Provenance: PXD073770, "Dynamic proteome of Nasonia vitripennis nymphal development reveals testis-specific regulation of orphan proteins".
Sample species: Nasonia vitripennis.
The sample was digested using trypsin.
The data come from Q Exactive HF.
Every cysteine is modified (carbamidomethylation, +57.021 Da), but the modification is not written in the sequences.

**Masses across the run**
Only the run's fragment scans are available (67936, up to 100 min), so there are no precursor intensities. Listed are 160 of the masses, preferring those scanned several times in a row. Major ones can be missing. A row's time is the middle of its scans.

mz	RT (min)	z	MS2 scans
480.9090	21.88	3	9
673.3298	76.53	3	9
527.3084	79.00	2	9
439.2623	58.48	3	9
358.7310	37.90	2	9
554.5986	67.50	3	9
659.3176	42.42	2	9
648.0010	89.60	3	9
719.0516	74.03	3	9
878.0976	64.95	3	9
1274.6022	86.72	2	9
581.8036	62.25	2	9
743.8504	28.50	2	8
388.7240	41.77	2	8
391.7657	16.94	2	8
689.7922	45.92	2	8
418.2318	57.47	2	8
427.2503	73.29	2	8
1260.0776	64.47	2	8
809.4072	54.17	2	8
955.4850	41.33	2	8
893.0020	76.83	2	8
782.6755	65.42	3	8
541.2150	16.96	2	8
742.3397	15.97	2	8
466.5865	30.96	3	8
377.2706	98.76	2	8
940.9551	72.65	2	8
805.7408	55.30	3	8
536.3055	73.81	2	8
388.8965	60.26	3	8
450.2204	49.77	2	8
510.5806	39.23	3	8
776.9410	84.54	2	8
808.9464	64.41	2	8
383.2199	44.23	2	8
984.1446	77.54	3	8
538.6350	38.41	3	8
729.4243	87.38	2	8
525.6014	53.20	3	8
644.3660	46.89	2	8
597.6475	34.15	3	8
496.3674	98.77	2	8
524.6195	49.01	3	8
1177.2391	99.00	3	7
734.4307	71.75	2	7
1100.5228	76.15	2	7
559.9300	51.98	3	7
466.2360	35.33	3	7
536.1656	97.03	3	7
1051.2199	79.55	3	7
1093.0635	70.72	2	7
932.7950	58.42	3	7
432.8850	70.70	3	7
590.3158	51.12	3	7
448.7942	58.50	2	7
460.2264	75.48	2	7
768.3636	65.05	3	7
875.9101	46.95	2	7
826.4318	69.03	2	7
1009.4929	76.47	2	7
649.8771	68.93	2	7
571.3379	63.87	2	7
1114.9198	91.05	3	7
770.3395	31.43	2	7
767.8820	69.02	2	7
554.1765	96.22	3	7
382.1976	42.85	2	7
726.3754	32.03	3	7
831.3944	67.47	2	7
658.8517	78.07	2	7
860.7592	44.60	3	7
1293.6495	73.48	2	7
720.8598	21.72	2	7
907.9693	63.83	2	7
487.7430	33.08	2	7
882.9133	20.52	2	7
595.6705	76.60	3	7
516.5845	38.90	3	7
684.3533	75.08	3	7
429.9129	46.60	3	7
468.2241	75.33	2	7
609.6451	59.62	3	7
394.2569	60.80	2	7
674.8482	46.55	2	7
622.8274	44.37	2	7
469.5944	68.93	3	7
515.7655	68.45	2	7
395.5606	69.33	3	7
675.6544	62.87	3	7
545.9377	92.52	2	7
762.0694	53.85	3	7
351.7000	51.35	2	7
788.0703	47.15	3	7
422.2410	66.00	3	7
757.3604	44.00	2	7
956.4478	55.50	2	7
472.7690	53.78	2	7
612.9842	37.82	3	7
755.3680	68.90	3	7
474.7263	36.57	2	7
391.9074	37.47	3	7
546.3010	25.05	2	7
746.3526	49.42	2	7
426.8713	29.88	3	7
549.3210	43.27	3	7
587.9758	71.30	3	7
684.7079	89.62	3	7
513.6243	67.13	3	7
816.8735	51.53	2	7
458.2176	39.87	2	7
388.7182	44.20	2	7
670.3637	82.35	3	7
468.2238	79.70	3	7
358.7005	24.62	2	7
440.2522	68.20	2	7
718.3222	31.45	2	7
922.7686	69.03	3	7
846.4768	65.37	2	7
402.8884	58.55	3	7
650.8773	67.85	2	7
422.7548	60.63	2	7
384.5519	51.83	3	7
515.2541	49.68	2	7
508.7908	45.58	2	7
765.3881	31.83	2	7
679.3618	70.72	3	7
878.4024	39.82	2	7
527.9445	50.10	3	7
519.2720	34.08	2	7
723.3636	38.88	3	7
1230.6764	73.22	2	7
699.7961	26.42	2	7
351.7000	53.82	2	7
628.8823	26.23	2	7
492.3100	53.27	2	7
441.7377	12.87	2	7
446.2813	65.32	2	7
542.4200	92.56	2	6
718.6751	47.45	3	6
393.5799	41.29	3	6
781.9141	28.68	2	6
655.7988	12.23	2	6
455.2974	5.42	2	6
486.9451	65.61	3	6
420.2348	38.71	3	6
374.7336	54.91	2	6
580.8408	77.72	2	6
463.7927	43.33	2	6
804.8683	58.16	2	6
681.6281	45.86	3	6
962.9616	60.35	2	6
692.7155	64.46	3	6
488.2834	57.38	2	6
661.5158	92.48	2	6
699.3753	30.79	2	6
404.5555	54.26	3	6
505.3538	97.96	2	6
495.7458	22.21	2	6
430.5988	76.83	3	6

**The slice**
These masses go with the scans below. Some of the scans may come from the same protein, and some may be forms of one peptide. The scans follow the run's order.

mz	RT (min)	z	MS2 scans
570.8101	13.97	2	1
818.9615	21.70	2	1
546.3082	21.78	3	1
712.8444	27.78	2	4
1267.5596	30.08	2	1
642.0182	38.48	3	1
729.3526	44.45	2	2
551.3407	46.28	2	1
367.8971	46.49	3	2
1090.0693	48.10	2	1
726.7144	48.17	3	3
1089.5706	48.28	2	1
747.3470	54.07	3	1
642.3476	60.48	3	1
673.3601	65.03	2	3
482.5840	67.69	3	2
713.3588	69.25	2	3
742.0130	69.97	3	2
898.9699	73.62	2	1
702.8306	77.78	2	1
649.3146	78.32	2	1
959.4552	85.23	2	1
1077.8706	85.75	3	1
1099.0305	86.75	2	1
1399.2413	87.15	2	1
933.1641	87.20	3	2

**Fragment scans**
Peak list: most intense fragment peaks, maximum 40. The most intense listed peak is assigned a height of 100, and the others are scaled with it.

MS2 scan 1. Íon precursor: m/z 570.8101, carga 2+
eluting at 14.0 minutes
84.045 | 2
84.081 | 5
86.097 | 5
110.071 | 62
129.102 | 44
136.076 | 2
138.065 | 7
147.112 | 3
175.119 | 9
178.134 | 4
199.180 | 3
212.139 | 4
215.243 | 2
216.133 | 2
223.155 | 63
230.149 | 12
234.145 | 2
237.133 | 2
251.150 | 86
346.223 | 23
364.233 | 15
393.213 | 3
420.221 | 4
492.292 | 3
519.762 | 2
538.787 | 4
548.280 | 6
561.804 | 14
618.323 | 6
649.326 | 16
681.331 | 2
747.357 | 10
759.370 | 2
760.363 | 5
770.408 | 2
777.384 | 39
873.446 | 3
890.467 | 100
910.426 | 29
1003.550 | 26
Best hit: HLIQTQSSAR
Confidence: 0.99
Protein: Aminopeptidase (A0A7M7GI85)
Explained peaks:
* 84.045 = Q-NH3 immonium
* 86.097 = L/I immonium
* 110.071 = H immonium
* 175.119 = y1
* 223.155 = a2
* 251.150 = b2
* 346.223 = b3-H2O
* 364.233 = b3
* 420.221 = y4
* 492.292 = b4
* 548.280 = y5
* 561.804 = precursor-H2O 2+
* 649.326 = y6
* 759.370 = y7-H2O
* 760.363 = y7-NH3
* 777.384 = y7
* 873.446 = y8-NH3
* 890.467 = y8
* 1003.550 = y9

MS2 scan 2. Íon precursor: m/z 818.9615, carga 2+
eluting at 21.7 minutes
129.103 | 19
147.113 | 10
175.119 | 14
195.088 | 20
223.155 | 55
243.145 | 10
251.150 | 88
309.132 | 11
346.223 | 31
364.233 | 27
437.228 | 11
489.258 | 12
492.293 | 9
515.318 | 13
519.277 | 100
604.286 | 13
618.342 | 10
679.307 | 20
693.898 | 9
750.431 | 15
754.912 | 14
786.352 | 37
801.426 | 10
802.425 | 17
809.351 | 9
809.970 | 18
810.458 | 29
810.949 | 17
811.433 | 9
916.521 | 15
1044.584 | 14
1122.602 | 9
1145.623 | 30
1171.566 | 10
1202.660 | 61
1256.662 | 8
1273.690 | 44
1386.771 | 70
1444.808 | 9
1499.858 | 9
Against scan 1, this peptide measures about 496.30 Da heavier. Recurring here: that scan's b2, b3 and b4. Moved by the same mass: that scan's y4 to 916.521 (y9 here), y5 to 1044.584 (y10 here), y6 to 1145.623 (y11 here), y7 to 1273.690 (y12 here), y8 to 1386.771 (y13 here).
Best hit: HLIQTQSSARPGLTK
Confidence: 0.99
Protein: a variant or close relative of Aminopeptidase (A0A7M7GI85)
Explained peaks:
* 129.103 = y1-H2O
* 147.113 = y1
* 223.155 = a2
* 251.150 = b2
* 346.223 = b3-H2O
* 364.233 = b3
* 492.293 = b4
* 515.318 = y5
* 750.431 = y14 2+
* 916.521 = y9
* 1044.584 = y10
* 1122.602 = b10
* 1145.623 = y11
* 1256.662 = y12-NH3
* 1273.690 = y12
* 1386.771 = y13
* 1499.858 = y14
Probable second peptide in the scan: GHNKPITVLTTSQDK [z=2] - b2 195.088, b3 309.132, b4 437.228, y11 1202.660, y13 1444.808

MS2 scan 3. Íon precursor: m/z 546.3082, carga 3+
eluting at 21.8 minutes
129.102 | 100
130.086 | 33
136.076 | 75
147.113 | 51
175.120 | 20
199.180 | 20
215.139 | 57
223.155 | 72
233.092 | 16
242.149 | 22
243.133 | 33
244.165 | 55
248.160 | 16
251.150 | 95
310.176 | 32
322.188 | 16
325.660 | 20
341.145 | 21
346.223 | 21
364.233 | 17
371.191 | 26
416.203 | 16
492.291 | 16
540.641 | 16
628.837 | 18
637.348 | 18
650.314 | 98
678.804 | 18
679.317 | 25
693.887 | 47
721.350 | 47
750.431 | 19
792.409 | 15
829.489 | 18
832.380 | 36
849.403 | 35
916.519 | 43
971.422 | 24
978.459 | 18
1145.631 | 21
Same neutral mass as scan 2, in a different charge state and at about the same time. Recurring here: scan 2's b2, b3, b4, y1, y9, y11 and y14 2+.
Best hit: HLIQTQSSARPGLTK
Confidence: 0.99
Protein: a variant or close relative of Aminopeptidase (A0A7M7GI85)
Explained peaks:
* 129.102 = y1-H2O
* 130.086 = y1-NH3
* 147.113 = y1
* 223.155 = a2
* 248.160 = y2
* 251.150 = b2
* 346.223 = b3-H2O
* 364.233 = b3
* 492.291 = b4
* 628.837 = y12-NH3 2+
* 637.348 = y12 2+
* 693.887 = y13 2+
* 750.431 = y14 2+
* 829.489 = y8
* 916.519 = y9
* 1145.631 = y11

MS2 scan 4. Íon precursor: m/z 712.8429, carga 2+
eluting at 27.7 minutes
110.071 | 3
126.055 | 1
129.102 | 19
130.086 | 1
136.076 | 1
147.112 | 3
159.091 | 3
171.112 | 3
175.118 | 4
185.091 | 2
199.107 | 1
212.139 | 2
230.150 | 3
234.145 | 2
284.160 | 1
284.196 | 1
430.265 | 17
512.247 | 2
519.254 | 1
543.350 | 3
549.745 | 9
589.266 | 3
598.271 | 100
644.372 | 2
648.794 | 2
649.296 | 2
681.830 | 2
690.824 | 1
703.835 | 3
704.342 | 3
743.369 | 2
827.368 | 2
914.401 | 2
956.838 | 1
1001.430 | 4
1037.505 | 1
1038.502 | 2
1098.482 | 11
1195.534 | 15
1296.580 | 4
Best hit: KTPPSSWESSYR
Confidence: 0.99
Protein: Aminopeptidase (A0A7M7GI85)
Explained peaks:
* 136.076 = Y immonium
* 159.091 = W immonium
* 171.112 = internal TP-CO
* 175.118 = y1
* 185.091 = internal PS
* 199.107 = internal TP
* 212.139 = b2-H2O
* 230.150 = b2
* 512.247 = y4
* 549.745 = y9 2+
* 589.266 = y10-H2O 2+
* 598.271 = y10 2+
* 648.794 = y11 2+
* 649.296 = y11 2+ isotope
* 703.835 = precursor-H2O 2+
* 704.342 = precursor-H2O 2+ isotope
* 827.368 = y6
* 914.401 = y7
* 1001.430 = y8
* 1098.482 = y9
* 1195.534 = y10
* 1296.580 = y11

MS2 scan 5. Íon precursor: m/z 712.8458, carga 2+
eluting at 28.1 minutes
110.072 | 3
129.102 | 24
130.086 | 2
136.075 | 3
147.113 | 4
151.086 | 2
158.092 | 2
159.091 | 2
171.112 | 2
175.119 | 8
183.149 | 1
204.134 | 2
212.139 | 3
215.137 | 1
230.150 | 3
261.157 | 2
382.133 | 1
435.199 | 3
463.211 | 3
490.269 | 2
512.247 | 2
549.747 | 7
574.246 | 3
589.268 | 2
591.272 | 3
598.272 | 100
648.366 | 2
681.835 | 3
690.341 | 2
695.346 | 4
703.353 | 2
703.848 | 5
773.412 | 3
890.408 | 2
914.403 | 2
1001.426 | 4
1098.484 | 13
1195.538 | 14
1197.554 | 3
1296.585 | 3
Same precursor as scan 4 and at about the same time. The peaks in common include that scan's y4, y7, y8, y9, y9 2+, y10, y10 2+ and y11.
Best hit: KTPPSSWESSYR
Confidence: 0.99
Protein: Aminopeptidase (A0A7M7GI85)
Explained peaks:
* 136.075 = Y immonium
* 158.092 = y1-NH3
* 159.091 = W immonium
* 175.119 = y1
* 212.139 = b2-H2O
* 230.150 = b2
* 512.247 = y4
* 549.747 = y9 2+
* 589.268 = y10-H2O 2+
* 598.272 = y10 2+
* 914.403 = y7
* 1001.426 = y8
* 1098.484 = y9
* 1195.538 = y10
* 1296.585 = y11

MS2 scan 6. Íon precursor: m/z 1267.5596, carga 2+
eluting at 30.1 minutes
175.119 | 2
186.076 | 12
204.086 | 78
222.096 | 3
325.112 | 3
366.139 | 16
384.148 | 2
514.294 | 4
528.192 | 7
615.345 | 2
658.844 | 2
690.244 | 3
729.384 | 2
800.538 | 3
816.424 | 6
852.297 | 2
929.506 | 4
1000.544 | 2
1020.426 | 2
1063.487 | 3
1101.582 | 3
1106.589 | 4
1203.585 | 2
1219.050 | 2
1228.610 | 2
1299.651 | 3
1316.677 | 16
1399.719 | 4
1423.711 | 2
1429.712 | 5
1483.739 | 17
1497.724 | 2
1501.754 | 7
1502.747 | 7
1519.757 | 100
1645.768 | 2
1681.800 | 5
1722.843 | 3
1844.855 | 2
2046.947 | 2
Best hit: N[Glycan:HexNAc2Hex5]TTALSNTPIER picked at isotope +1
Confidence: 0.90
Protein: Aminopeptidase (A0A7M7GI85)
Explained peaks:
* 175.119 = y1
* 186.076 = HexNAc-H2O
* 204.086 = HexNAc
* 366.139 = HexHexNAc
* 514.294 = y4
* 528.192 = Hex2HexNAc
* 615.345 = y5
* 658.844 = Y0 2+
* 729.384 = y6
* 816.424 = y7
* 929.506 = y8
* 1000.544 = y9
* 1101.582 = y10
* 1316.677 = Y0
* 1519.757 = Y1
* 1722.843 = Y2
* 2046.947 = Y4

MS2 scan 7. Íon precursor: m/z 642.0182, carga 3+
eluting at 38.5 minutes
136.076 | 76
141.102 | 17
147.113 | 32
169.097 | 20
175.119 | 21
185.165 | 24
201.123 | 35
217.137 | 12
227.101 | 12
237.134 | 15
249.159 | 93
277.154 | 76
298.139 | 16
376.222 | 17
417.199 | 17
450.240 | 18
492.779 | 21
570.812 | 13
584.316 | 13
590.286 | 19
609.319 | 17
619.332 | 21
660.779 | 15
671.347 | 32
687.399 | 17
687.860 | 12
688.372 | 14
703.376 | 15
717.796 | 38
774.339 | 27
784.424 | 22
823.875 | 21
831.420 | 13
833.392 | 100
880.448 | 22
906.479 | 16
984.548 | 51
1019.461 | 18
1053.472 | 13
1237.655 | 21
Best hit: ISLHVHPDLQISHSNVK
Confidence: 0.99
Protein: Aminopeptidase (A0A7M7GI85)
Explained peaks:
* 147.113 = y1
* 201.123 = b2
* 450.240 = b8 2+
* 570.812 = b10 2+
* 584.316 = y5
* 619.332 = y11 2+
* 671.347 = y6
* 687.399 = b6
* 687.860 = y12 2+
* 784.424 = y7
* 831.420 = b15-NH3 2+
* 1237.655 = y11

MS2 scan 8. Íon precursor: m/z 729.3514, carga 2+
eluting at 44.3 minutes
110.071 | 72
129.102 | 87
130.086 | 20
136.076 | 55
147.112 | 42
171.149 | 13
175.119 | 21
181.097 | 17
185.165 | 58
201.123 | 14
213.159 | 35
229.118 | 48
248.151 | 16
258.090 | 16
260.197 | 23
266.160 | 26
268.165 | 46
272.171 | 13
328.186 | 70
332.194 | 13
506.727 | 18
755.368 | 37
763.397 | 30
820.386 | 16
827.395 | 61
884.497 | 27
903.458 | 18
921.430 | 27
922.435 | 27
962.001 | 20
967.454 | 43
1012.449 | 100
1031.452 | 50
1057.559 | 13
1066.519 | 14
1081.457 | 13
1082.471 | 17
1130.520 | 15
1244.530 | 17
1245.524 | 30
Best hit: LDVVGM[Oxidation]PM[Oxidation]YTATK
Confidence: 0.90
Protein: Aminopeptidase (A0A7M7GI85)
Explained peaks:
* 129.102 = y1-H2O
* 130.086 = y1-NH3
* 136.076 = Y immonium
* 147.112 = y1
* 201.123 = a2
* 229.118 = b2
* 328.186 = b3
* 763.397 = y7-CH4SO
* 827.395 = y7
* 967.454 = y9-CH4SO
* 1031.452 = y9
* 1066.519 = y10-CH4SO
* 1130.520 = y10

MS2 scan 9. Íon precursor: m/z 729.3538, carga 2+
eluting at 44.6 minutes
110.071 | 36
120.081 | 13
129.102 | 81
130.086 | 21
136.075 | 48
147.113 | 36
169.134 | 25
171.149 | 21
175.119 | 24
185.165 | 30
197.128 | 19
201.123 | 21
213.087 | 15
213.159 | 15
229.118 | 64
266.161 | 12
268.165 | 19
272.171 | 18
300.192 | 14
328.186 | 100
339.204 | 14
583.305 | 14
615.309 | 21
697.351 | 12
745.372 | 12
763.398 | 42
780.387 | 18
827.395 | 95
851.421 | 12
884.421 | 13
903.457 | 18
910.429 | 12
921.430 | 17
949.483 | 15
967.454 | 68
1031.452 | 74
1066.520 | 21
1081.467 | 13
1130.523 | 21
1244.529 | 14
The same precursor as scan 8 and at about the same time. Shared peaks include scan 8's b2, b3, y1, y7, y9 and y10.
Best hit: LDVVGM[Oxidation]PM[Oxidation]YTATK
Confidence: 0.99
Protein: Aminopeptidase (A0A7M7GI85)
Explained peaks:
* 129.102 = y1-H2O
* 130.086 = y1-NH3
* 136.075 = Y immonium
* 147.113 = y1
* 201.123 = a2
* 229.118 = b2
* 300.192 = a3
* 328.186 = b3
* 583.305 = y5
* 697.351 = precursor-CH4SO 2+
* 763.398 = y7-CH4SO
* 827.395 = y7
* 910.429 = y8-CH4SO
* 967.454 = y9-CH4SO
* 1031.452 = y9
* 1066.520 = y10-CH4SO
* 1130.523 = y10

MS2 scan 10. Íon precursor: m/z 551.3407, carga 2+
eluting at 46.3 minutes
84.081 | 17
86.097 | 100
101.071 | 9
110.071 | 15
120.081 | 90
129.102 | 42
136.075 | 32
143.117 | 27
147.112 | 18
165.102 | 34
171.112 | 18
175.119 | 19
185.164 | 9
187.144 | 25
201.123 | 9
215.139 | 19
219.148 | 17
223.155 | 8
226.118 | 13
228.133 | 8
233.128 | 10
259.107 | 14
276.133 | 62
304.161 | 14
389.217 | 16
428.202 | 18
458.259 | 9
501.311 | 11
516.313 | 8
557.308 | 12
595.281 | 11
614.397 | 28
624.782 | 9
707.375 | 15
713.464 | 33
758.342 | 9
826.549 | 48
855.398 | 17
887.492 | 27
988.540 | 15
Best hit: FQLVLTRPK
Confidence: 0.99
Protein: Aminopeptidase (A0A7M7GI85)
Explained peaks:
* 84.081 = K-NH3 immonium
* 86.097 = L/I immonium
* 101.071 = Q immonium
* 120.081 = F immonium
* 129.102 = y1-H2O
* 147.112 = y1
* 187.144 = internal LT-CO
* 215.139 = internal LT
* 259.107 = b2-NH3
* 276.133 = b2
* 389.217 = b3
* 501.311 = y4
* 614.397 = y5
* 713.464 = y6
* 826.549 = y7

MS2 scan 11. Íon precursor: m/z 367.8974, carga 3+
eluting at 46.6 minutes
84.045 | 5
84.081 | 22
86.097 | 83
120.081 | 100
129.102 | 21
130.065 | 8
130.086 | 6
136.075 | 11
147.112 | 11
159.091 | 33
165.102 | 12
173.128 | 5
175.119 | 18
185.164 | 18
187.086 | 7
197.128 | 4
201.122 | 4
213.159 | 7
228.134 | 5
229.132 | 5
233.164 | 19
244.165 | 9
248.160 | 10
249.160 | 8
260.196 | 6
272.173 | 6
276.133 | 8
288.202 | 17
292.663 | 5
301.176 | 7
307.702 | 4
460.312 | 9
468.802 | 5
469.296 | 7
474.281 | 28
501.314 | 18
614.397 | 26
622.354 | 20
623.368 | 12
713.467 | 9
Same neutral mass as scan 10, at another charge and at about the same time. Recurring here: that scan's b2, y1, y4, y5 and y6.
Best hit: FQLVLTRPK
Confidence: 0.99
Protein: Aminopeptidase (A0A7M7GI85)
Explained peaks:
* 84.045 = Q-NH3 immonium
* 84.081 = K-NH3 immonium
* 86.097 = L/I immonium
* 120.081 = F immonium
* 129.102 = y1-H2O
* 130.086 = y1-NH3
* 147.112 = y1
* 185.164 = internal LV-CO
* 213.159 = internal LV
* 244.165 = y2
* 276.133 = b2
* 307.702 = y5 2+
* 468.802 = y8-H2O 2+
* 469.296 = y8-NH3 2+
* 501.314 = y4
* 614.397 = y5
* 713.467 = y6

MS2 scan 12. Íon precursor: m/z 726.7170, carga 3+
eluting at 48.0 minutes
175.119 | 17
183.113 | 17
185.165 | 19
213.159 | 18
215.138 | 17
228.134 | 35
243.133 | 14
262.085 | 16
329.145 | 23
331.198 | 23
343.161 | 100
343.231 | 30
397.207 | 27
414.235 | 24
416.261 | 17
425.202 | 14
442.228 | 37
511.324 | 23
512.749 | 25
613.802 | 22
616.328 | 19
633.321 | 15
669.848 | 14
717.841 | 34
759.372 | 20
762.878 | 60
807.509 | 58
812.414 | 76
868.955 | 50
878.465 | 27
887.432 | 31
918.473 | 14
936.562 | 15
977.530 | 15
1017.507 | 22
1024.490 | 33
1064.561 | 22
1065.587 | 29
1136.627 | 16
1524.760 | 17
Best hit: LNDVIVADDSAEEPKAPAPVK
Confidence: 0.99
Protein: Aminopeptidase (A0A7M7GI85)
Explained peaks:
* 185.165 = internal VI-CO
* 213.159 = internal VI
* 228.134 = b2
* 329.145 = internal NDV
* 343.161 = b3
* 343.231 = y3
* 414.235 = a4
* 425.202 = b4-NH3
* 442.228 = b4
* 511.324 = y5
* 669.848 = y13 2+
* 762.878 = y15 2+
* 807.509 = y8
* 812.414 = y16 2+
* 868.955 = y17 2+
* 1024.490 = b10-H2O
* 1065.587 = y10
* 1136.627 = y11
* 1524.760 = y15
Probable second peptide in the scan: M[Oxidation]NGASVYVGIDPSK [z=2] - b2 262.085, y3 331.198, y6 616.328, y8 878.465, y9 977.530, y10 1064.561

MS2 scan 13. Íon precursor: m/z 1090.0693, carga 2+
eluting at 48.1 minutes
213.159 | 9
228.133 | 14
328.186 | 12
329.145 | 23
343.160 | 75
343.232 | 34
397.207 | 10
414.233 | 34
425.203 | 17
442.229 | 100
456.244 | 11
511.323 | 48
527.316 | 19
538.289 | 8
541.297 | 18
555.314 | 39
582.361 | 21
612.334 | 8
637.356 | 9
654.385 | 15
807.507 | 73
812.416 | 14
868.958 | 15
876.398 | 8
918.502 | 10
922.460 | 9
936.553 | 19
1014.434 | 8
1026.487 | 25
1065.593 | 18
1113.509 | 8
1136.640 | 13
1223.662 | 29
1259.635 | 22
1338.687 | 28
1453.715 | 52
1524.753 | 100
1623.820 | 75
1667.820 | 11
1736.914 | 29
Best hit: LNDVIVADDSAEEPKAPAPVK picked at isotope +1
Confidence: 0.98
Protein: Aminopeptidase (A0A7M7GI85)
Explained peaks:
* 213.159 = internal VI
* 228.133 = b2
* 328.186 = internal DVI
* 329.145 = internal NDV
* 343.160 = b3
* 343.232 = y3
* 414.233 = a4
* 425.203 = b4-NH3
* 442.229 = b4
* 511.323 = y5
* 527.316 = a5
* 538.289 = b5-NH3
* 555.314 = b5
* 582.361 = y6
* 612.334 = y12 2+
* 637.356 = b6-NH3
* 654.385 = b6
* 807.507 = y8
* 812.416 = y16 2+
* 868.958 = y17 2+
* 936.553 = y9
* 1065.593 = y10
* 1136.640 = y11
* 1223.662 = y12
* 1338.687 = y13
* 1453.715 = y14
* 1524.753 = y15
* 1623.820 = y16
* 1667.820 = b16
* 1736.914 = y17

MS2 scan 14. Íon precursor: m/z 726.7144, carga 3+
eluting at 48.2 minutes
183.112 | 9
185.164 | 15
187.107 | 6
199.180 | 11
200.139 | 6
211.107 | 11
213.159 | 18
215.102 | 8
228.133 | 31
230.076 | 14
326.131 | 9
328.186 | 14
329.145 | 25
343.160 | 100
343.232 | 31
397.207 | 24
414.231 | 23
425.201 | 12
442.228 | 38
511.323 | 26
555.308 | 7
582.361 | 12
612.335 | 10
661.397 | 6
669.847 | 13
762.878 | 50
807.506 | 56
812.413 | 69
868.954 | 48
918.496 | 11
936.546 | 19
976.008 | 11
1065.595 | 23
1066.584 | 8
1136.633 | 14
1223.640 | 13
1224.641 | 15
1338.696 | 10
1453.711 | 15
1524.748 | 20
Same precursor as scan 12 and at about the same time. The peaks in common include scan 12's y8, y10, y11, y13 2+, y15, y15 2+, y16 2+ and y17 2+.
Best hit: LNDVIVADDSAEEPKAPAPVK
Confidence: 0.99
Protein: Aminopeptidase (A0A7M7GI85)
Explained peaks:
* 185.164 = internal VI-CO
* 187.107 = internal DV-CO
* 200.139 = a2
* 211.107 = b2-NH3
* 213.159 = internal VI
* 215.102 = internal DV
* 228.133 = b2
* 230.076 = internal ND
* 326.131 = b3-NH3
* 328.186 = internal DVI
* 329.145 = internal NDV
* 343.160 = b3
* 343.232 = y3
* 414.231 = a4
* 425.201 = b4-NH3
* 442.228 = b4
* 511.323 = y5
* 555.308 = b5
* 582.361 = y6
* 612.335 = y12 2+
* 669.847 = y13 2+
* 762.878 = y15 2+
* 807.506 = y8
* 812.413 = y16 2+
* 868.954 = y17 2+
* 918.496 = y18 2+
* 936.546 = y9
* 976.008 = y19 2+
* 1065.595 = y10
* 1136.633 = y11
* 1338.696 = y13
* 1453.711 = y14
* 1524.748 = y15

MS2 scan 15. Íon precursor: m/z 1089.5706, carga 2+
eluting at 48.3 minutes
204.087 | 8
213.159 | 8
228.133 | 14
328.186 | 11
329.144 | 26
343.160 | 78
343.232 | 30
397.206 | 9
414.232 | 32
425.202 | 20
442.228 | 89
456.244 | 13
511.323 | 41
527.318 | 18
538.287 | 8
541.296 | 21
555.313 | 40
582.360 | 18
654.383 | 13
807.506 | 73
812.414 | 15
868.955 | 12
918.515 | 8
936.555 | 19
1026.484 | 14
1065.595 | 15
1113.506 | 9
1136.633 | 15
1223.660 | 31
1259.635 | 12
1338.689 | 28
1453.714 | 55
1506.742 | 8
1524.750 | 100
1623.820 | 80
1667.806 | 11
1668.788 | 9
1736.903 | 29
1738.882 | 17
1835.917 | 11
The same neutral mass as scan 12, in a different charge state and at about the same time. Shared peaks include scan 12's y3, y5, y8, y10, y11, y15, y16 2+ and y17 2+.
Best hit: LNDVIVADDSAEEPKAPAPVK
Confidence: 0.99
Protein: Aminopeptidase (A0A7M7GI85)
Explained peaks:
* 213.159 = internal VI
* 228.133 = b2
* 328.186 = internal DVI
* 329.144 = internal NDV
* 343.160 = b3
* 343.232 = y3
* 414.232 = a4
* 425.202 = b4-NH3
* 442.228 = b4
* 511.323 = y5
* 527.318 = a5
* 538.287 = b5-NH3
* 555.313 = b5
* 582.360 = y6
* 654.383 = b6
* 807.506 = y8
* 812.414 = y16 2+
* 868.955 = y17 2+
* 936.555 = y9
* 1065.595 = y10
* 1136.633 = y11
* 1223.660 = y12
* 1338.689 = y13
* 1453.714 = y14
* 1506.742 = y15-H2O
* 1524.750 = y15
* 1623.820 = y16
* 1667.806 = b16
* 1736.903 = y17

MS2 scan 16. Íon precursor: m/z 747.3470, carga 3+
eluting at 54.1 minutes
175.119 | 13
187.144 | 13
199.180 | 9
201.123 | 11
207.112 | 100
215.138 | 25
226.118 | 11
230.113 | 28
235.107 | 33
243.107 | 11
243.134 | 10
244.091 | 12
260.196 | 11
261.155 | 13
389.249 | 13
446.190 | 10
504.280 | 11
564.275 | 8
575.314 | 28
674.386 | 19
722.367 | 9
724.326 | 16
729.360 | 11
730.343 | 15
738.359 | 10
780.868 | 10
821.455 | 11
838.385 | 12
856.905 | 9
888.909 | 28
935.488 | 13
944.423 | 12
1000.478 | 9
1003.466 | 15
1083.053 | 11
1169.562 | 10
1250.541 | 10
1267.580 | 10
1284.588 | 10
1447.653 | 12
Best hit: SFTQTDIYDSM[Oxidation]NFVADKNK
Confidence: 0.99
Protein: Aminopeptidase (A0A7M7GI85)
Explained peaks:
* 207.112 = a2
* 230.113 = internal TQ
* 235.107 = b2
* 261.155 = y2
* 389.249 = y3
* 446.190 = internal TQTD
* 504.280 = y4
* 575.314 = y5
* 674.386 = y6
* 724.326 = y12 2+
* 780.868 = y13 2+
* 821.455 = y7
* 838.385 = y14 2+
* 856.905 = y15-CH4SO 2+
* 888.909 = y15 2+
* 935.488 = y8
* 944.423 = y16-NH3 2+
* 1003.466 = y17 2+
* 1169.562 = y10
* 1267.580 = y11-NH3
* 1284.588 = y11
* 1447.653 = y12

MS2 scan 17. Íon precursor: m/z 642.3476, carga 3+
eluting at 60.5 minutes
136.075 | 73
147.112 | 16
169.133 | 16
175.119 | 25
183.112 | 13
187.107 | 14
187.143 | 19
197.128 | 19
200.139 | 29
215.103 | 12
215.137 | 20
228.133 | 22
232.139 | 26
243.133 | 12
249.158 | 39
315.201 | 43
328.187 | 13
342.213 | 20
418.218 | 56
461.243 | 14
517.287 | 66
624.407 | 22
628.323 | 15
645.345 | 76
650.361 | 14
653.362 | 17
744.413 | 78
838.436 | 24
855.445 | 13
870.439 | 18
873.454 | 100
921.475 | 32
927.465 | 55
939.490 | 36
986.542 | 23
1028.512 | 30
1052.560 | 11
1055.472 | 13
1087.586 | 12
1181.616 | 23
Best hit: KVNPVDGQTLEVQVWGR
Confidence: 0.99
Protein: Aminopeptidase (A0A7M7GI85)
Explained peaks:
* 169.133 = internal PV-CO
* 175.119 = y1
* 187.107 = internal VD-CO
* 187.143 = internal TL-CO
* 197.128 = internal PV
* 200.139 = internal VQ-CO
* 215.103 = internal VD
* 215.137 = internal TL
* 228.133 = internal VQ
* 232.139 = y2
* 243.133 = internal LE
* 342.213 = b3
* 418.218 = y3
* 461.243 = b9-H2O 2+
* 517.287 = y4
* 628.323 = y5-NH3
* 645.345 = y5
* 653.362 = b6
* 744.413 = y6
* 838.436 = b8
* 855.445 = y7-H2O
* 873.454 = y7
* 921.475 = b9-H2O
* 939.490 = b9
* 986.542 = y8
* 1052.560 = b10
* 1087.586 = y9
* 1181.616 = b11

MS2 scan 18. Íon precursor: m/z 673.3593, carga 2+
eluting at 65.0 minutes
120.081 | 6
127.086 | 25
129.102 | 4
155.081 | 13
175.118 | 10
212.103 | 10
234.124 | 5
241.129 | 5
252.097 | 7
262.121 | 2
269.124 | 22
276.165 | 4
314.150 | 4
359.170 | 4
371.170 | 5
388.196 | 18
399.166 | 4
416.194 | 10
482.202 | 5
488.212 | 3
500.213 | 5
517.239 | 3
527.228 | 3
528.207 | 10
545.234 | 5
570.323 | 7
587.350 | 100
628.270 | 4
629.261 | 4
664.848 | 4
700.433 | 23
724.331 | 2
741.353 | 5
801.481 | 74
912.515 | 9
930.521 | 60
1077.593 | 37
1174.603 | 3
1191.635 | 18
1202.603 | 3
Best hit: GPNFETIPTLTR
Confidence: 0.99
Protein: Aminopeptidase (A0A7M7GI85)
Explained peaks:
* 120.081 = F immonium
* 127.086 = a2
* 155.081 = b2
* 175.118 = y1
* 212.103 = internal PN
* 241.129 = a3
* 252.097 = b3-NH3
* 269.124 = b3
* 276.165 = y2
* 359.170 = internal PNF
* 388.196 = a4
* 399.166 = b4-NH3
* 416.194 = b4
* 488.212 = internal PNFE
* 517.239 = a5
* 527.228 = b5-H2O
* 528.207 = b5-NH3
* 545.234 = b5
* 570.323 = y5-NH3
* 587.350 = y5
* 628.270 = b6-H2O
* 629.261 = b6-NH3
* 664.848 = precursor-NH3 2+
* 700.433 = y6
* 741.353 = b7-H2O
* 801.481 = y7
* 912.515 = y8-H2O
* 930.521 = y8
* 1077.593 = y9
* 1174.603 = y10-NH3
* 1191.635 = y10

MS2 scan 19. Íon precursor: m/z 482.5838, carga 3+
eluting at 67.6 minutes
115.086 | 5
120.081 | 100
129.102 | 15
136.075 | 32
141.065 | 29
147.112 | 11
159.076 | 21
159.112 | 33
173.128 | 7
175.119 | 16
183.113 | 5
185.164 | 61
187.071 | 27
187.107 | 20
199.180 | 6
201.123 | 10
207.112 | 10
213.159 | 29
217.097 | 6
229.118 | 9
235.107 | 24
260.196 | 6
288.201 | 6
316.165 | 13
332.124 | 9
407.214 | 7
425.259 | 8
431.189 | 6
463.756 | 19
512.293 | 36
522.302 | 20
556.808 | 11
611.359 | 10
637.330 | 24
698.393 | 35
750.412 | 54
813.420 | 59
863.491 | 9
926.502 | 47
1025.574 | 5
Best hit: ADFSVLDSVSHIR
Confidence: 0.99
Protein: Aminopeptidase (A0A7M7GI85)
Explained peaks:
* 120.081 = F immonium
* 159.076 = a2
* 159.112 = internal SV-CO
* 175.119 = y1
* 187.071 = b2
* 187.107 = internal SV
* 201.123 = internal LD-CO
* 207.112 = internal FS-CO
* 217.097 = internal FS-H2O
* 229.118 = internal LD
* 235.107 = internal FS
* 288.201 = y2
* 407.214 = y7 2+
* 425.259 = y3
* 463.756 = y8 2+
* 512.293 = y4
* 556.808 = y10 2+
* 611.359 = y5
* 698.393 = y6
* 813.420 = y7
* 926.502 = y8
* 1025.574 = y9
Probable second peptide in the scan: VLLDALYR [z=2] - b2 213.159, y4 522.302, y5 637.330, y6 750.412, y7 863.491

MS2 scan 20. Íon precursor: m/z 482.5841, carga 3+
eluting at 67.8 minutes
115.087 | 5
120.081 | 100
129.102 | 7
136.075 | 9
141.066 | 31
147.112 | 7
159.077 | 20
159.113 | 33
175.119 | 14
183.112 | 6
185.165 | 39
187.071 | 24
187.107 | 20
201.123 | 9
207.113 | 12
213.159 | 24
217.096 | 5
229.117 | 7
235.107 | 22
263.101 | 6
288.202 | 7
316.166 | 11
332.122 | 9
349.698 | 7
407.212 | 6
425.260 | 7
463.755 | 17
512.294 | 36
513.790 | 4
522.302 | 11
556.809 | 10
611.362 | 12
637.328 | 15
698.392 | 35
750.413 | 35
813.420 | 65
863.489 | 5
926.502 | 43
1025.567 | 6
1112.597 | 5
The same precursor as scan 19 and at about the same time. The peaks in common include scan 19's y5, y6, y7, y7 2+, y8, y8 2+, y9 and y10 2+.
Best hit: ADFSVLDSVSHIR
Confidence: 0.99
Protein: Aminopeptidase (A0A7M7GI85)
Explained peaks:
* 120.081 = F immonium
* 159.077 = a2
* 159.113 = internal SV-CO
* 175.119 = y1
* 185.165 = internal VL-CO
* 187.071 = b2
* 187.107 = internal SV
* 201.123 = internal LD-CO
* 207.113 = internal FS-CO
* 213.159 = internal VL
* 217.096 = internal FS-H2O
* 229.117 = internal LD
* 235.107 = internal FS
* 263.101 = internal DF
* 288.202 = y2
* 349.698 = y6 2+
* 407.212 = y7 2+
* 425.260 = y3
* 463.755 = y8 2+
* 512.294 = y4
* 556.809 = y10 2+
* 611.362 = y5
* 698.392 = y6
* 813.420 = y7
* 926.502 = y8
* 1025.567 = y9
* 1112.597 = y10

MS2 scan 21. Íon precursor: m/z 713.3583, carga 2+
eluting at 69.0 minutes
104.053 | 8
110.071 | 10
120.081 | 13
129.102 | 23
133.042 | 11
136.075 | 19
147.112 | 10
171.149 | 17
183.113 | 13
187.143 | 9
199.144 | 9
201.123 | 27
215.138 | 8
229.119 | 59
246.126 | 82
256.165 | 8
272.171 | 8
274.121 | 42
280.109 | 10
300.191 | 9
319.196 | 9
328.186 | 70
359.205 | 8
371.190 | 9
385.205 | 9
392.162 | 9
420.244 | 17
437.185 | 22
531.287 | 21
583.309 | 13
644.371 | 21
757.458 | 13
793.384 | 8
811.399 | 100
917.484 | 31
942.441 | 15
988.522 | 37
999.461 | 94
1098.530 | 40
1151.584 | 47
Relative to scan 8, this peptide measures about 31.99 Da lighter. The peaks in common include scan 8's b2, b3 and y1. Moved by the same mass: that scan's y9 to 999.461, y10 to 1098.530.
Best hit: LDVVGMPMYTATK
Confidence: 0.99
Protein: Aminopeptidase (A0A7M7GI85)
Explained peaks:
* 104.053 = M immonium
* 129.102 = y1-H2O
* 136.075 = Y immonium
* 147.112 = y1
* 171.149 = internal VV-CO
* 199.144 = internal VV
* 201.123 = a2
* 229.119 = b2
* 256.165 = internal VVG
* 300.191 = a3
* 319.196 = y3
* 328.186 = b3
* 371.190 = internal DVVG
* 392.162 = internal PMY
* 420.244 = y4
* 583.309 = y5
* 793.384 = y7-H2O
* 811.399 = y7
* 942.441 = y8
* 999.461 = y9
* 1098.530 = y10
Probable second peptide in the scan: CLYACLLTASPR [z=2] - y2 272.171, b2 274.121, y3 359.205, b3 437.185, y5 531.287, y6 644.371, y7 757.458, y8 917.484, y9 988.522, y10 1151.584

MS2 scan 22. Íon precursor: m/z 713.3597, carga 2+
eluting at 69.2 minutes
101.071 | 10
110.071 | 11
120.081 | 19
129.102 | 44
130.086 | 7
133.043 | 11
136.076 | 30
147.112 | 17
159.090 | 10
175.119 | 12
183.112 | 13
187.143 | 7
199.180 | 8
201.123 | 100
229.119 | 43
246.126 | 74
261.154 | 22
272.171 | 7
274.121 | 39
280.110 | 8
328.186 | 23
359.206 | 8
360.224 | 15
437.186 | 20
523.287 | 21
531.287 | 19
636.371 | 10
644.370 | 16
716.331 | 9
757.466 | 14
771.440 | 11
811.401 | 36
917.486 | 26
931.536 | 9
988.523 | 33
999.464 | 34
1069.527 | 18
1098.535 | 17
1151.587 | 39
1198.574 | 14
The same precursor as scan 21 and at about the same time. Recurring here: scan 21's b2, b3, y1, y7, y9 and y10.
Best hit: LDVVGMPMYTATK
Confidence: 0.90
Protein: Aminopeptidase (A0A7M7GI85)
Explained peaks:
* 129.102 = y1-H2O
* 130.086 = y1-NH3
* 136.076 = Y immonium
* 147.112 = y1
* 201.123 = a2
* 229.119 = b2
* 328.186 = b3
* 811.401 = y7
* 999.464 = y9
* 1098.535 = y10
Probable second peptide in the scan: CLYACLLTASPR [z=2] - y1 175.119, y2 272.171, b2 274.121, y3 359.206, b3 437.186, y5 531.287, y6 644.370, y8 917.486, y9 988.523, y10 1151.587

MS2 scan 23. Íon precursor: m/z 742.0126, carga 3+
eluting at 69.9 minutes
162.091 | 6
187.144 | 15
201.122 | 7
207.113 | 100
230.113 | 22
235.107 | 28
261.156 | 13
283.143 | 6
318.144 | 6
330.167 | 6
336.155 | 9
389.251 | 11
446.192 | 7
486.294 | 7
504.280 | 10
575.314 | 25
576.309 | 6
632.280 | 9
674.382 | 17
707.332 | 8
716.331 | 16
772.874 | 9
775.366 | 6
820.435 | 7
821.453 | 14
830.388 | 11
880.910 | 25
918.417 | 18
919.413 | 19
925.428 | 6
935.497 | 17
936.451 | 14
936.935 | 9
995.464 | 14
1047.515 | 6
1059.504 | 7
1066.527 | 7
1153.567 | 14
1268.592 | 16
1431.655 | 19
Relative to scan 16, this peptide measures about 16.00 Da lighter. Recurring here: scan 16's b2, y2, y3, y4, y5, y6, y7 and y8. Moved by the same mass, divided by the ion's charge: scan 16's y10 to 1153.567, y11 to 1268.592, y12 to 1431.655, y12 2+ to 716.331, y13 2+ to 772.874.
Best hit: SFTQTDIYDSMNFVADKNK
Confidence: 0.99
Protein: Aminopeptidase (A0A7M7GI85)
Explained peaks:
* 207.113 = a2
* 230.113 = internal TQ
* 235.107 = b2
* 261.156 = y2
* 318.144 = b3-H2O
* 330.167 = internal TDI
* 336.155 = b3
* 389.251 = y3
* 504.280 = y4
* 575.314 = y5
* 674.382 = y6
* 707.332 = y12-H2O 2+
* 716.331 = y12 2+
* 772.874 = y13 2+
* 775.366 = b7-H2O
* 821.453 = y7
* 830.388 = y14 2+
* 880.910 = y15 2+
* 935.497 = y8
* 995.464 = y17 2+
* 1066.527 = y9
* 1153.567 = y10
* 1268.592 = y11
* 1431.655 = y12

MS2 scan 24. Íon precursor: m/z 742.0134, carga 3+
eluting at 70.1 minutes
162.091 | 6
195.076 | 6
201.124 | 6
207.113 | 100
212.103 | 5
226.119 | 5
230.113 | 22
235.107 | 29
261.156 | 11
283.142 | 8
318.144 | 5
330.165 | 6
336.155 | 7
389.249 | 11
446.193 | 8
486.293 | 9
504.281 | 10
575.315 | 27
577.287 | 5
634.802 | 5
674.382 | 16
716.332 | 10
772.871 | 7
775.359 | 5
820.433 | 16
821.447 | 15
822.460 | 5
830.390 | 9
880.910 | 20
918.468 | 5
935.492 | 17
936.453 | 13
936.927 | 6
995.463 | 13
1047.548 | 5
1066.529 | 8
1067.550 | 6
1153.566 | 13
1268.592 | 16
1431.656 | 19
Same precursor as scan 23 and at about the same time. Shared peaks include that scan's y10, y11, y12, y12 2+, y13 2+, y14 2+, y15 2+ and y17 2+.
Best hit: SFTQTDIYDSMNFVADKNK
Confidence: 0.99
Protein: Aminopeptidase (A0A7M7GI85)
Explained peaks:
* 207.113 = a2
* 212.103 = internal TQ-H2O
* 230.113 = internal TQ
* 235.107 = b2
* 261.156 = y2
* 318.144 = b3-H2O
* 330.165 = internal TDI
* 336.155 = b3
* 389.249 = y3
* 504.281 = y4
* 575.315 = y5
* 577.287 = y10 2+
* 634.802 = y11 2+
* 674.382 = y6
* 716.332 = y12 2+
* 772.871 = y13 2+
* 775.359 = b7-H2O
* 821.447 = y7
* 830.390 = y14 2+
* 880.910 = y15 2+
* 918.468 = y8-NH3
* 935.492 = y8
* 995.463 = y17 2+
* 1066.529 = y9
* 1153.566 = y10
* 1268.592 = y11
* 1431.656 = y12

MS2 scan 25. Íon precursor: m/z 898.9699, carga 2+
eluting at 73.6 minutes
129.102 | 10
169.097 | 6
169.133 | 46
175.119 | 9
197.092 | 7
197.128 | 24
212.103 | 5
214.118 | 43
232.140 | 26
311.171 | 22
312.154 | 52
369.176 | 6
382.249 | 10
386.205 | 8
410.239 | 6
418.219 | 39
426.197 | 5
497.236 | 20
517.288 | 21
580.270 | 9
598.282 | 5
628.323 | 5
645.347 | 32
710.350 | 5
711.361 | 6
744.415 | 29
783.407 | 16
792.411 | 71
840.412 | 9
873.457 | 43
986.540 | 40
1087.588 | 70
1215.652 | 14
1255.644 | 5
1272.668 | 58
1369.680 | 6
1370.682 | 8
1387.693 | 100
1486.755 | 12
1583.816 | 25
Relative to scan 17, the neutral mass is about 128.10 Da lighter. Recurring here: scan 17's y2, y3, y4, y5, y6, y7, y8 and y9. Moved by the same mass: that scan's b3 to 214.118 (b2 here), b8 to 710.350 (b7 here).
Best hit: VNPVDGQTLEVQVWGR
Confidence: 0.99
Protein: Aminopeptidase (A0A7M7GI85)
Explained peaks:
* 169.133 = internal PV-CO
* 175.119 = y1
* 197.092 = b2-NH3
* 197.128 = internal PV
* 212.103 = internal NP
* 214.118 = b2
* 232.140 = y2
* 311.171 = b3
* 312.154 = internal PVD
* 369.176 = internal PVDG
* 410.239 = b4
* 418.219 = y3
* 426.197 = internal NPVD
* 497.236 = internal PVDGQ
* 517.288 = y4
* 598.282 = internal PVDGQT
* 628.323 = y5-NH3
* 645.347 = y5
* 710.350 = b7
* 744.415 = y6
* 783.407 = y14-H2O 2+
* 792.411 = y14 2+
* 873.457 = y7
* 986.540 = y8
* 1087.588 = y9
* 1215.652 = y10
* 1255.644 = y11-NH3
* 1272.668 = y11
* 1369.680 = y12-H2O
* 1370.682 = y12-H2O isotope
* 1387.693 = y12
* 1486.755 = y13
* 1583.816 = y14

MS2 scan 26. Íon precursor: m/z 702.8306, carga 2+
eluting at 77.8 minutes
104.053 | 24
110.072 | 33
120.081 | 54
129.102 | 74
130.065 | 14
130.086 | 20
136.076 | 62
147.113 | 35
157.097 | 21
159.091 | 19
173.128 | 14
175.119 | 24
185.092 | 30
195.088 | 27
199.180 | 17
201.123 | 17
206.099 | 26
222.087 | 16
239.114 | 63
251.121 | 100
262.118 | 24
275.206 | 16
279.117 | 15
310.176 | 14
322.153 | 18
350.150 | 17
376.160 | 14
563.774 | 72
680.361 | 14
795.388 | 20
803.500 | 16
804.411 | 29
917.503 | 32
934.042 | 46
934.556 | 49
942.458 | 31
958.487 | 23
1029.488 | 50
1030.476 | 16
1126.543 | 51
Best hit: MFPSFDELQYK
Confidence: 0.99
Protein: Aminopeptidase (A0A7M7GI85)
Explained peaks:
* 104.053 = M immonium
* 120.081 = F immonium
* 129.102 = y1-H2O
* 130.086 = y1-NH3
* 136.076 = Y immonium
* 147.113 = y1
* 157.097 = internal PS-CO
* 185.092 = internal PS
* 251.121 = a2
* 279.117 = b2
* 310.176 = y2
* 563.774 = y9 2+
* 680.361 = y5
* 795.388 = y6
* 942.458 = y7
* 1029.488 = y8
* 1126.543 = y9

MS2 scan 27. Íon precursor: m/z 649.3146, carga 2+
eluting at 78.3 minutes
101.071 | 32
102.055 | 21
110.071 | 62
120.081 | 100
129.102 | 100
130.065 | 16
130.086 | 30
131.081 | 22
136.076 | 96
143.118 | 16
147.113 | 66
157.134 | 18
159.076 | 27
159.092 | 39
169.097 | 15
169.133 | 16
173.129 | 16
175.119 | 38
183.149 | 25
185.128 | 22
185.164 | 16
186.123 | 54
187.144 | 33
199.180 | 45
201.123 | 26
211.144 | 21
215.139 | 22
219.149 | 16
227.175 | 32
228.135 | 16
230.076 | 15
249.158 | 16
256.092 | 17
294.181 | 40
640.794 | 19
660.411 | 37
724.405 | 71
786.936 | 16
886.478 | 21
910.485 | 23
Best hit: ASDNWGLM[Oxidation]IFK
Confidence: 0.99
Protein: Aminopeptidase (A0A7M7GI85)
Explained peaks:
* 120.081 = F immonium
* 129.102 = y1-H2O
* 130.086 = y1-NH3
* 131.081 = a2
* 147.113 = y1
* 159.076 = b2
* 159.092 = W immonium
* 256.092 = b3-H2O
* 294.181 = y2
* 660.411 = y6-CH4SO
* 724.405 = y6
* 910.485 = y7

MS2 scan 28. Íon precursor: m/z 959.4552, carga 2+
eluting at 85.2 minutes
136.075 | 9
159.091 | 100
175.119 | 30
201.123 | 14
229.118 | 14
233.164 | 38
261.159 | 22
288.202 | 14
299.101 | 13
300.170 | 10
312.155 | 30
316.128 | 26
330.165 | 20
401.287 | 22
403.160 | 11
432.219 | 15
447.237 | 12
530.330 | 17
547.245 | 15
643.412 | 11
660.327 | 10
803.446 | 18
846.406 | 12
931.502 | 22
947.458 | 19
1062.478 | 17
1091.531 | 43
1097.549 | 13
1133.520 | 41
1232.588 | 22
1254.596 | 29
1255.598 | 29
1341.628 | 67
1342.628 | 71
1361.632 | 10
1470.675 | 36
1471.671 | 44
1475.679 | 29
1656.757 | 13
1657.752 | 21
Best hit: DLTINEVADTWIDQER
Confidence: 0.90
Protein: Aminopeptidase (A0A7M7GI85)
Explained peaks:
* 159.091 = W immonium
* 175.119 = y1
* 201.123 = a2
* 229.118 = b2
* 312.155 = b3-H2O
* 330.165 = b3
* 403.160 = internal DTW
* 432.219 = y3
* 547.245 = y4
* 660.327 = y5
* 846.406 = y6
* 947.458 = y7
* 1062.478 = y8
* 1133.520 = y9
* 1232.588 = y10
* 1361.632 = y11
* 1475.679 = y12
Probable second peptide in the scan: FLWESYCQCLELLR [z=2] - b2 261.159, y2 288.202, y3 401.287, b3 447.237, y4 530.330, y5 643.412, y6 803.446, y7 931.502, y8 1091.531, y9 1254.596, y10 1341.628, y11 1470.675, y12 1656.757

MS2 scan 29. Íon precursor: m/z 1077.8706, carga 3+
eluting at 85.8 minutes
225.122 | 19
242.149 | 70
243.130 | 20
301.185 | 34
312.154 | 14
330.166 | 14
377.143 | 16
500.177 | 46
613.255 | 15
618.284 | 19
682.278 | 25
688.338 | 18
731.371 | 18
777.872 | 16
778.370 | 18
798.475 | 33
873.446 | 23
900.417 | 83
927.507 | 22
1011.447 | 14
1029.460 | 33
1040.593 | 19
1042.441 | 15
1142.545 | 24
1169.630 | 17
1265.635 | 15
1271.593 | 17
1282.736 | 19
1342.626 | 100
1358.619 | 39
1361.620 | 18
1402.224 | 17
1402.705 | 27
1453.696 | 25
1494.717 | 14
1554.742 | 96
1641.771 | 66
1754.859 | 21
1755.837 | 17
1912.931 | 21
Best hit: LESVCLCDDLRPQSYILEIEPLIQEAK
Confidence: 0.90
Protein: Aminopeptidase (A0A7M7GI85)
Explained peaks:
* 225.122 = b2-H2O
* 243.130 = b2
* 312.154 = b3-H2O
* 330.166 = b3
* 798.475 = y7
* 927.507 = y8
* 1040.593 = y9
* 1169.630 = y10
* 1265.635 = y21 2+
* 1282.736 = y11
* 1361.620 = b11
* 1402.224 = y23 2+

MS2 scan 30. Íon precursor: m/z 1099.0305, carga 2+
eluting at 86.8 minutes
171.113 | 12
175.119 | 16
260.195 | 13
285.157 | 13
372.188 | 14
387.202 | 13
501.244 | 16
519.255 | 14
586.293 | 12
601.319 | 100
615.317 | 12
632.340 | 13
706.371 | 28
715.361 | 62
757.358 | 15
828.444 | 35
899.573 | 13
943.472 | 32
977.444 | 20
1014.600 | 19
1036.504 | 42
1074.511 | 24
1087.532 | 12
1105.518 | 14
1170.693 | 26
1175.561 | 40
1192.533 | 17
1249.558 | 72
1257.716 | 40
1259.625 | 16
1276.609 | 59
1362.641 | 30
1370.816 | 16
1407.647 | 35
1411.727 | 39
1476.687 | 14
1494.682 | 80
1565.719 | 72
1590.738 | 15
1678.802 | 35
Best hit: GLNSFLASMTTMDINPDELK
Confidence: 0.99
Protein: Aminopeptidase (A0A7M7GI85)
Explained peaks:
* 171.113 = b2
* 260.195 = y2
* 285.157 = b3
* 372.188 = b4
* 501.244 = b5-H2O
* 519.255 = b5
* 601.319 = y5
* 615.317 = b6-NH3
* 632.340 = b6
* 715.361 = y6
* 828.444 = y7
* 943.472 = y8
* 1074.511 = y9
* 1175.561 = y10
* 1276.609 = y11
* 1407.647 = y12
* 1494.682 = y13
* 1565.719 = y14
* 1678.802 = y15

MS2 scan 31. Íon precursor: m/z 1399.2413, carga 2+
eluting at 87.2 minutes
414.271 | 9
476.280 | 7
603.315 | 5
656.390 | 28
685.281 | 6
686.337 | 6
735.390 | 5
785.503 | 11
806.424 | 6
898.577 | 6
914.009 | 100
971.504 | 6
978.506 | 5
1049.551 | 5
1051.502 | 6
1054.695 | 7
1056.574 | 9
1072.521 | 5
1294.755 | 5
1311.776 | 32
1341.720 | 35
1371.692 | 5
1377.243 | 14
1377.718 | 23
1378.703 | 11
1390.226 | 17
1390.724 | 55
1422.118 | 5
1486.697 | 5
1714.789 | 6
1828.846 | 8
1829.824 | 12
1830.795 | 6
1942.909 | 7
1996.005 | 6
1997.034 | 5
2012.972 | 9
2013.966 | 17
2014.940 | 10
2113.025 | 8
Best hit: DLTINEVADTWIDQERLPLVTVTR
Confidence: 0.90
Protein: Aminopeptidase (A0A7M7GI85)
Explained peaks:
* 476.280 = y4
* 686.337 = b6
* 785.503 = y7
* 898.577 = y8
* 914.009 = y15 2+
* 971.504 = y16 2+
* 1056.574 = y18 2+
* 1072.521 = b10
* 1294.755 = y11-NH3
* 1311.776 = y11
* 1341.720 = y23 2+
* 1371.692 = b12
* 1390.226 = precursor-H2O 2+
* 1390.724 = precursor-NH3 2+
* 1486.697 = b13
* 1996.005 = b17-NH3
* 2012.972 = b17
* 2013.966 = b17 isotope

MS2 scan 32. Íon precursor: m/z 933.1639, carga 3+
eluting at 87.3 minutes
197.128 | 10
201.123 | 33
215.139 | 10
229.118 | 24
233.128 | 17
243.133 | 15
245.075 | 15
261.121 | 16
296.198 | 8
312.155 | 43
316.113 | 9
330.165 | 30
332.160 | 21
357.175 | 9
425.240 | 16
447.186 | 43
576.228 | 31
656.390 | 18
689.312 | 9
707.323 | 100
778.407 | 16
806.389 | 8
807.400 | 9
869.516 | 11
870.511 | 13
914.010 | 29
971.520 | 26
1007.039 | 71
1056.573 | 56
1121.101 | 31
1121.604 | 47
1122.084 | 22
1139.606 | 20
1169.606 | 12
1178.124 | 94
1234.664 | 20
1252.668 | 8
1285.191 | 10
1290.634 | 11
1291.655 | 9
The same neutral mass as scan 31, in a different charge state and at about the same time. The peaks in common include that scan's y15 2+, y16 2+ and y18 2+.
Best hit: DLTINEVADTWIDQERLPLVTVTR
Confidence: 0.90
Protein: Aminopeptidase (A0A7M7GI85)
Explained peaks:
* 197.128 = internal LT-H2O
* 201.123 = a2
* 215.139 = internal LT
* 229.118 = b2
* 312.155 = b3-H2O
* 330.165 = b3
* 357.175 = internal INE
* 425.240 = b4-H2O
* 656.390 = y11 2+
* 914.010 = y15 2+
* 971.520 = y16 2+
* 1007.039 = y17 2+
* 1056.573 = y18 2+
* 1121.101 = y19 2+
* 1121.604 = y19 2+ isotope
* 1169.606 = y20-NH3 2+
* 1178.124 = y20 2+
* 1234.664 = y21 2+
* 1252.668 = b22-H2O 2+
* 1285.191 = y22 2+

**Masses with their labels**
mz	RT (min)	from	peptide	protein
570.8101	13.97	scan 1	HLIQTQSSAR	Aminopeptidase (A0A7M7GI85)
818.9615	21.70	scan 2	HLIQTQSSARPGLTK	a variant or close relative of Aminopeptidase (A0A7M7GI85)
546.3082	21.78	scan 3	HLIQTQSSARPGLTK	a variant or close relative of Aminopeptidase (A0A7M7GI85)
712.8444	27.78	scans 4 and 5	KTPPSSWESSYR	Aminopeptidase (A0A7M7GI85)
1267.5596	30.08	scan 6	N[Glycan:HexNAc2Hex5]TTALSNTPIER picked at isotope +1	Aminopeptidase (A0A7M7GI85)
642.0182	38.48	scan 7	ISLHVHPDLQISHSNVK	Aminopeptidase (A0A7M7GI85)
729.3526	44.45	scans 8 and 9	LDVVGM[Oxidation]PM[Oxidation]YTATK	Aminopeptidase (A0A7M7GI85)
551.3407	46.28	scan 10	FQLVLTRPK	Aminopeptidase (A0A7M7GI85)
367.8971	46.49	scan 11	FQLVLTRPK	Aminopeptidase (A0A7M7GI85)
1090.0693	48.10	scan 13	LNDVIVADDSAEEPKAPAPVK picked at isotope +1	Aminopeptidase (A0A7M7GI85)
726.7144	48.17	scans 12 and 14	LNDVIVADDSAEEPKAPAPVK	Aminopeptidase (A0A7M7GI85)
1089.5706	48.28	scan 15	LNDVIVADDSAEEPKAPAPVK	Aminopeptidase (A0A7M7GI85)
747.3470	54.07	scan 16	SFTQTDIYDSM[Oxidation]NFVADKNK	Aminopeptidase (A0A7M7GI85)
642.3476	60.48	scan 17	KVNPVDGQTLEVQVWGR	Aminopeptidase (A0A7M7GI85)
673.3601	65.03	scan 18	GPNFETIPTLTR	Aminopeptidase (A0A7M7GI85)
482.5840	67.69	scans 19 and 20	ADFSVLDSVSHIR	Aminopeptidase (A0A7M7GI85)
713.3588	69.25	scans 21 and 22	LDVVGMPMYTATK	Aminopeptidase (A0A7M7GI85)
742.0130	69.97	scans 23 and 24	SFTQTDIYDSMNFVADKNK	Aminopeptidase (A0A7M7GI85)
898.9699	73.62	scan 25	VNPVDGQTLEVQVWGR	Aminopeptidase (A0A7M7GI85)
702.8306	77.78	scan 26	MFPSFDELQYK	Aminopeptidase (A0A7M7GI85)
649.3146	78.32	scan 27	ASDNWGLM[Oxidation]IFK	Aminopeptidase (A0A7M7GI85)
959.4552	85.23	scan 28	DLTINEVADTWIDQER	Aminopeptidase (A0A7M7GI85)
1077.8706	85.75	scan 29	LESVCLCDDLRPQSYILEIEPLIQEAK	Aminopeptidase (A0A7M7GI85)
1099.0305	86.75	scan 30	GLNSFLASMTTMDINPDELK	Aminopeptidase (A0A7M7GI85)
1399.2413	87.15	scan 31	DLTINEVADTWIDQERLPLVTVTR	Aminopeptidase (A0A7M7GI85)
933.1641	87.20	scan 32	DLTINEVADTWIDQERLPLVTVTR	Aminopeptidase (A0A7M7GI85)

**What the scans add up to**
- Scans 1, 2, 3, 4, 5, 6, 7, 8, 9, 10, 11, 12, 13, 14, 15, 16, 17, 18, 19, 20, 21, 22, 23, 24, 25, 26, 27, 28, 29, 30, 31 and 32: 19 peptides of Aminopeptidase (A0A7M7GI85) or of its close relatives.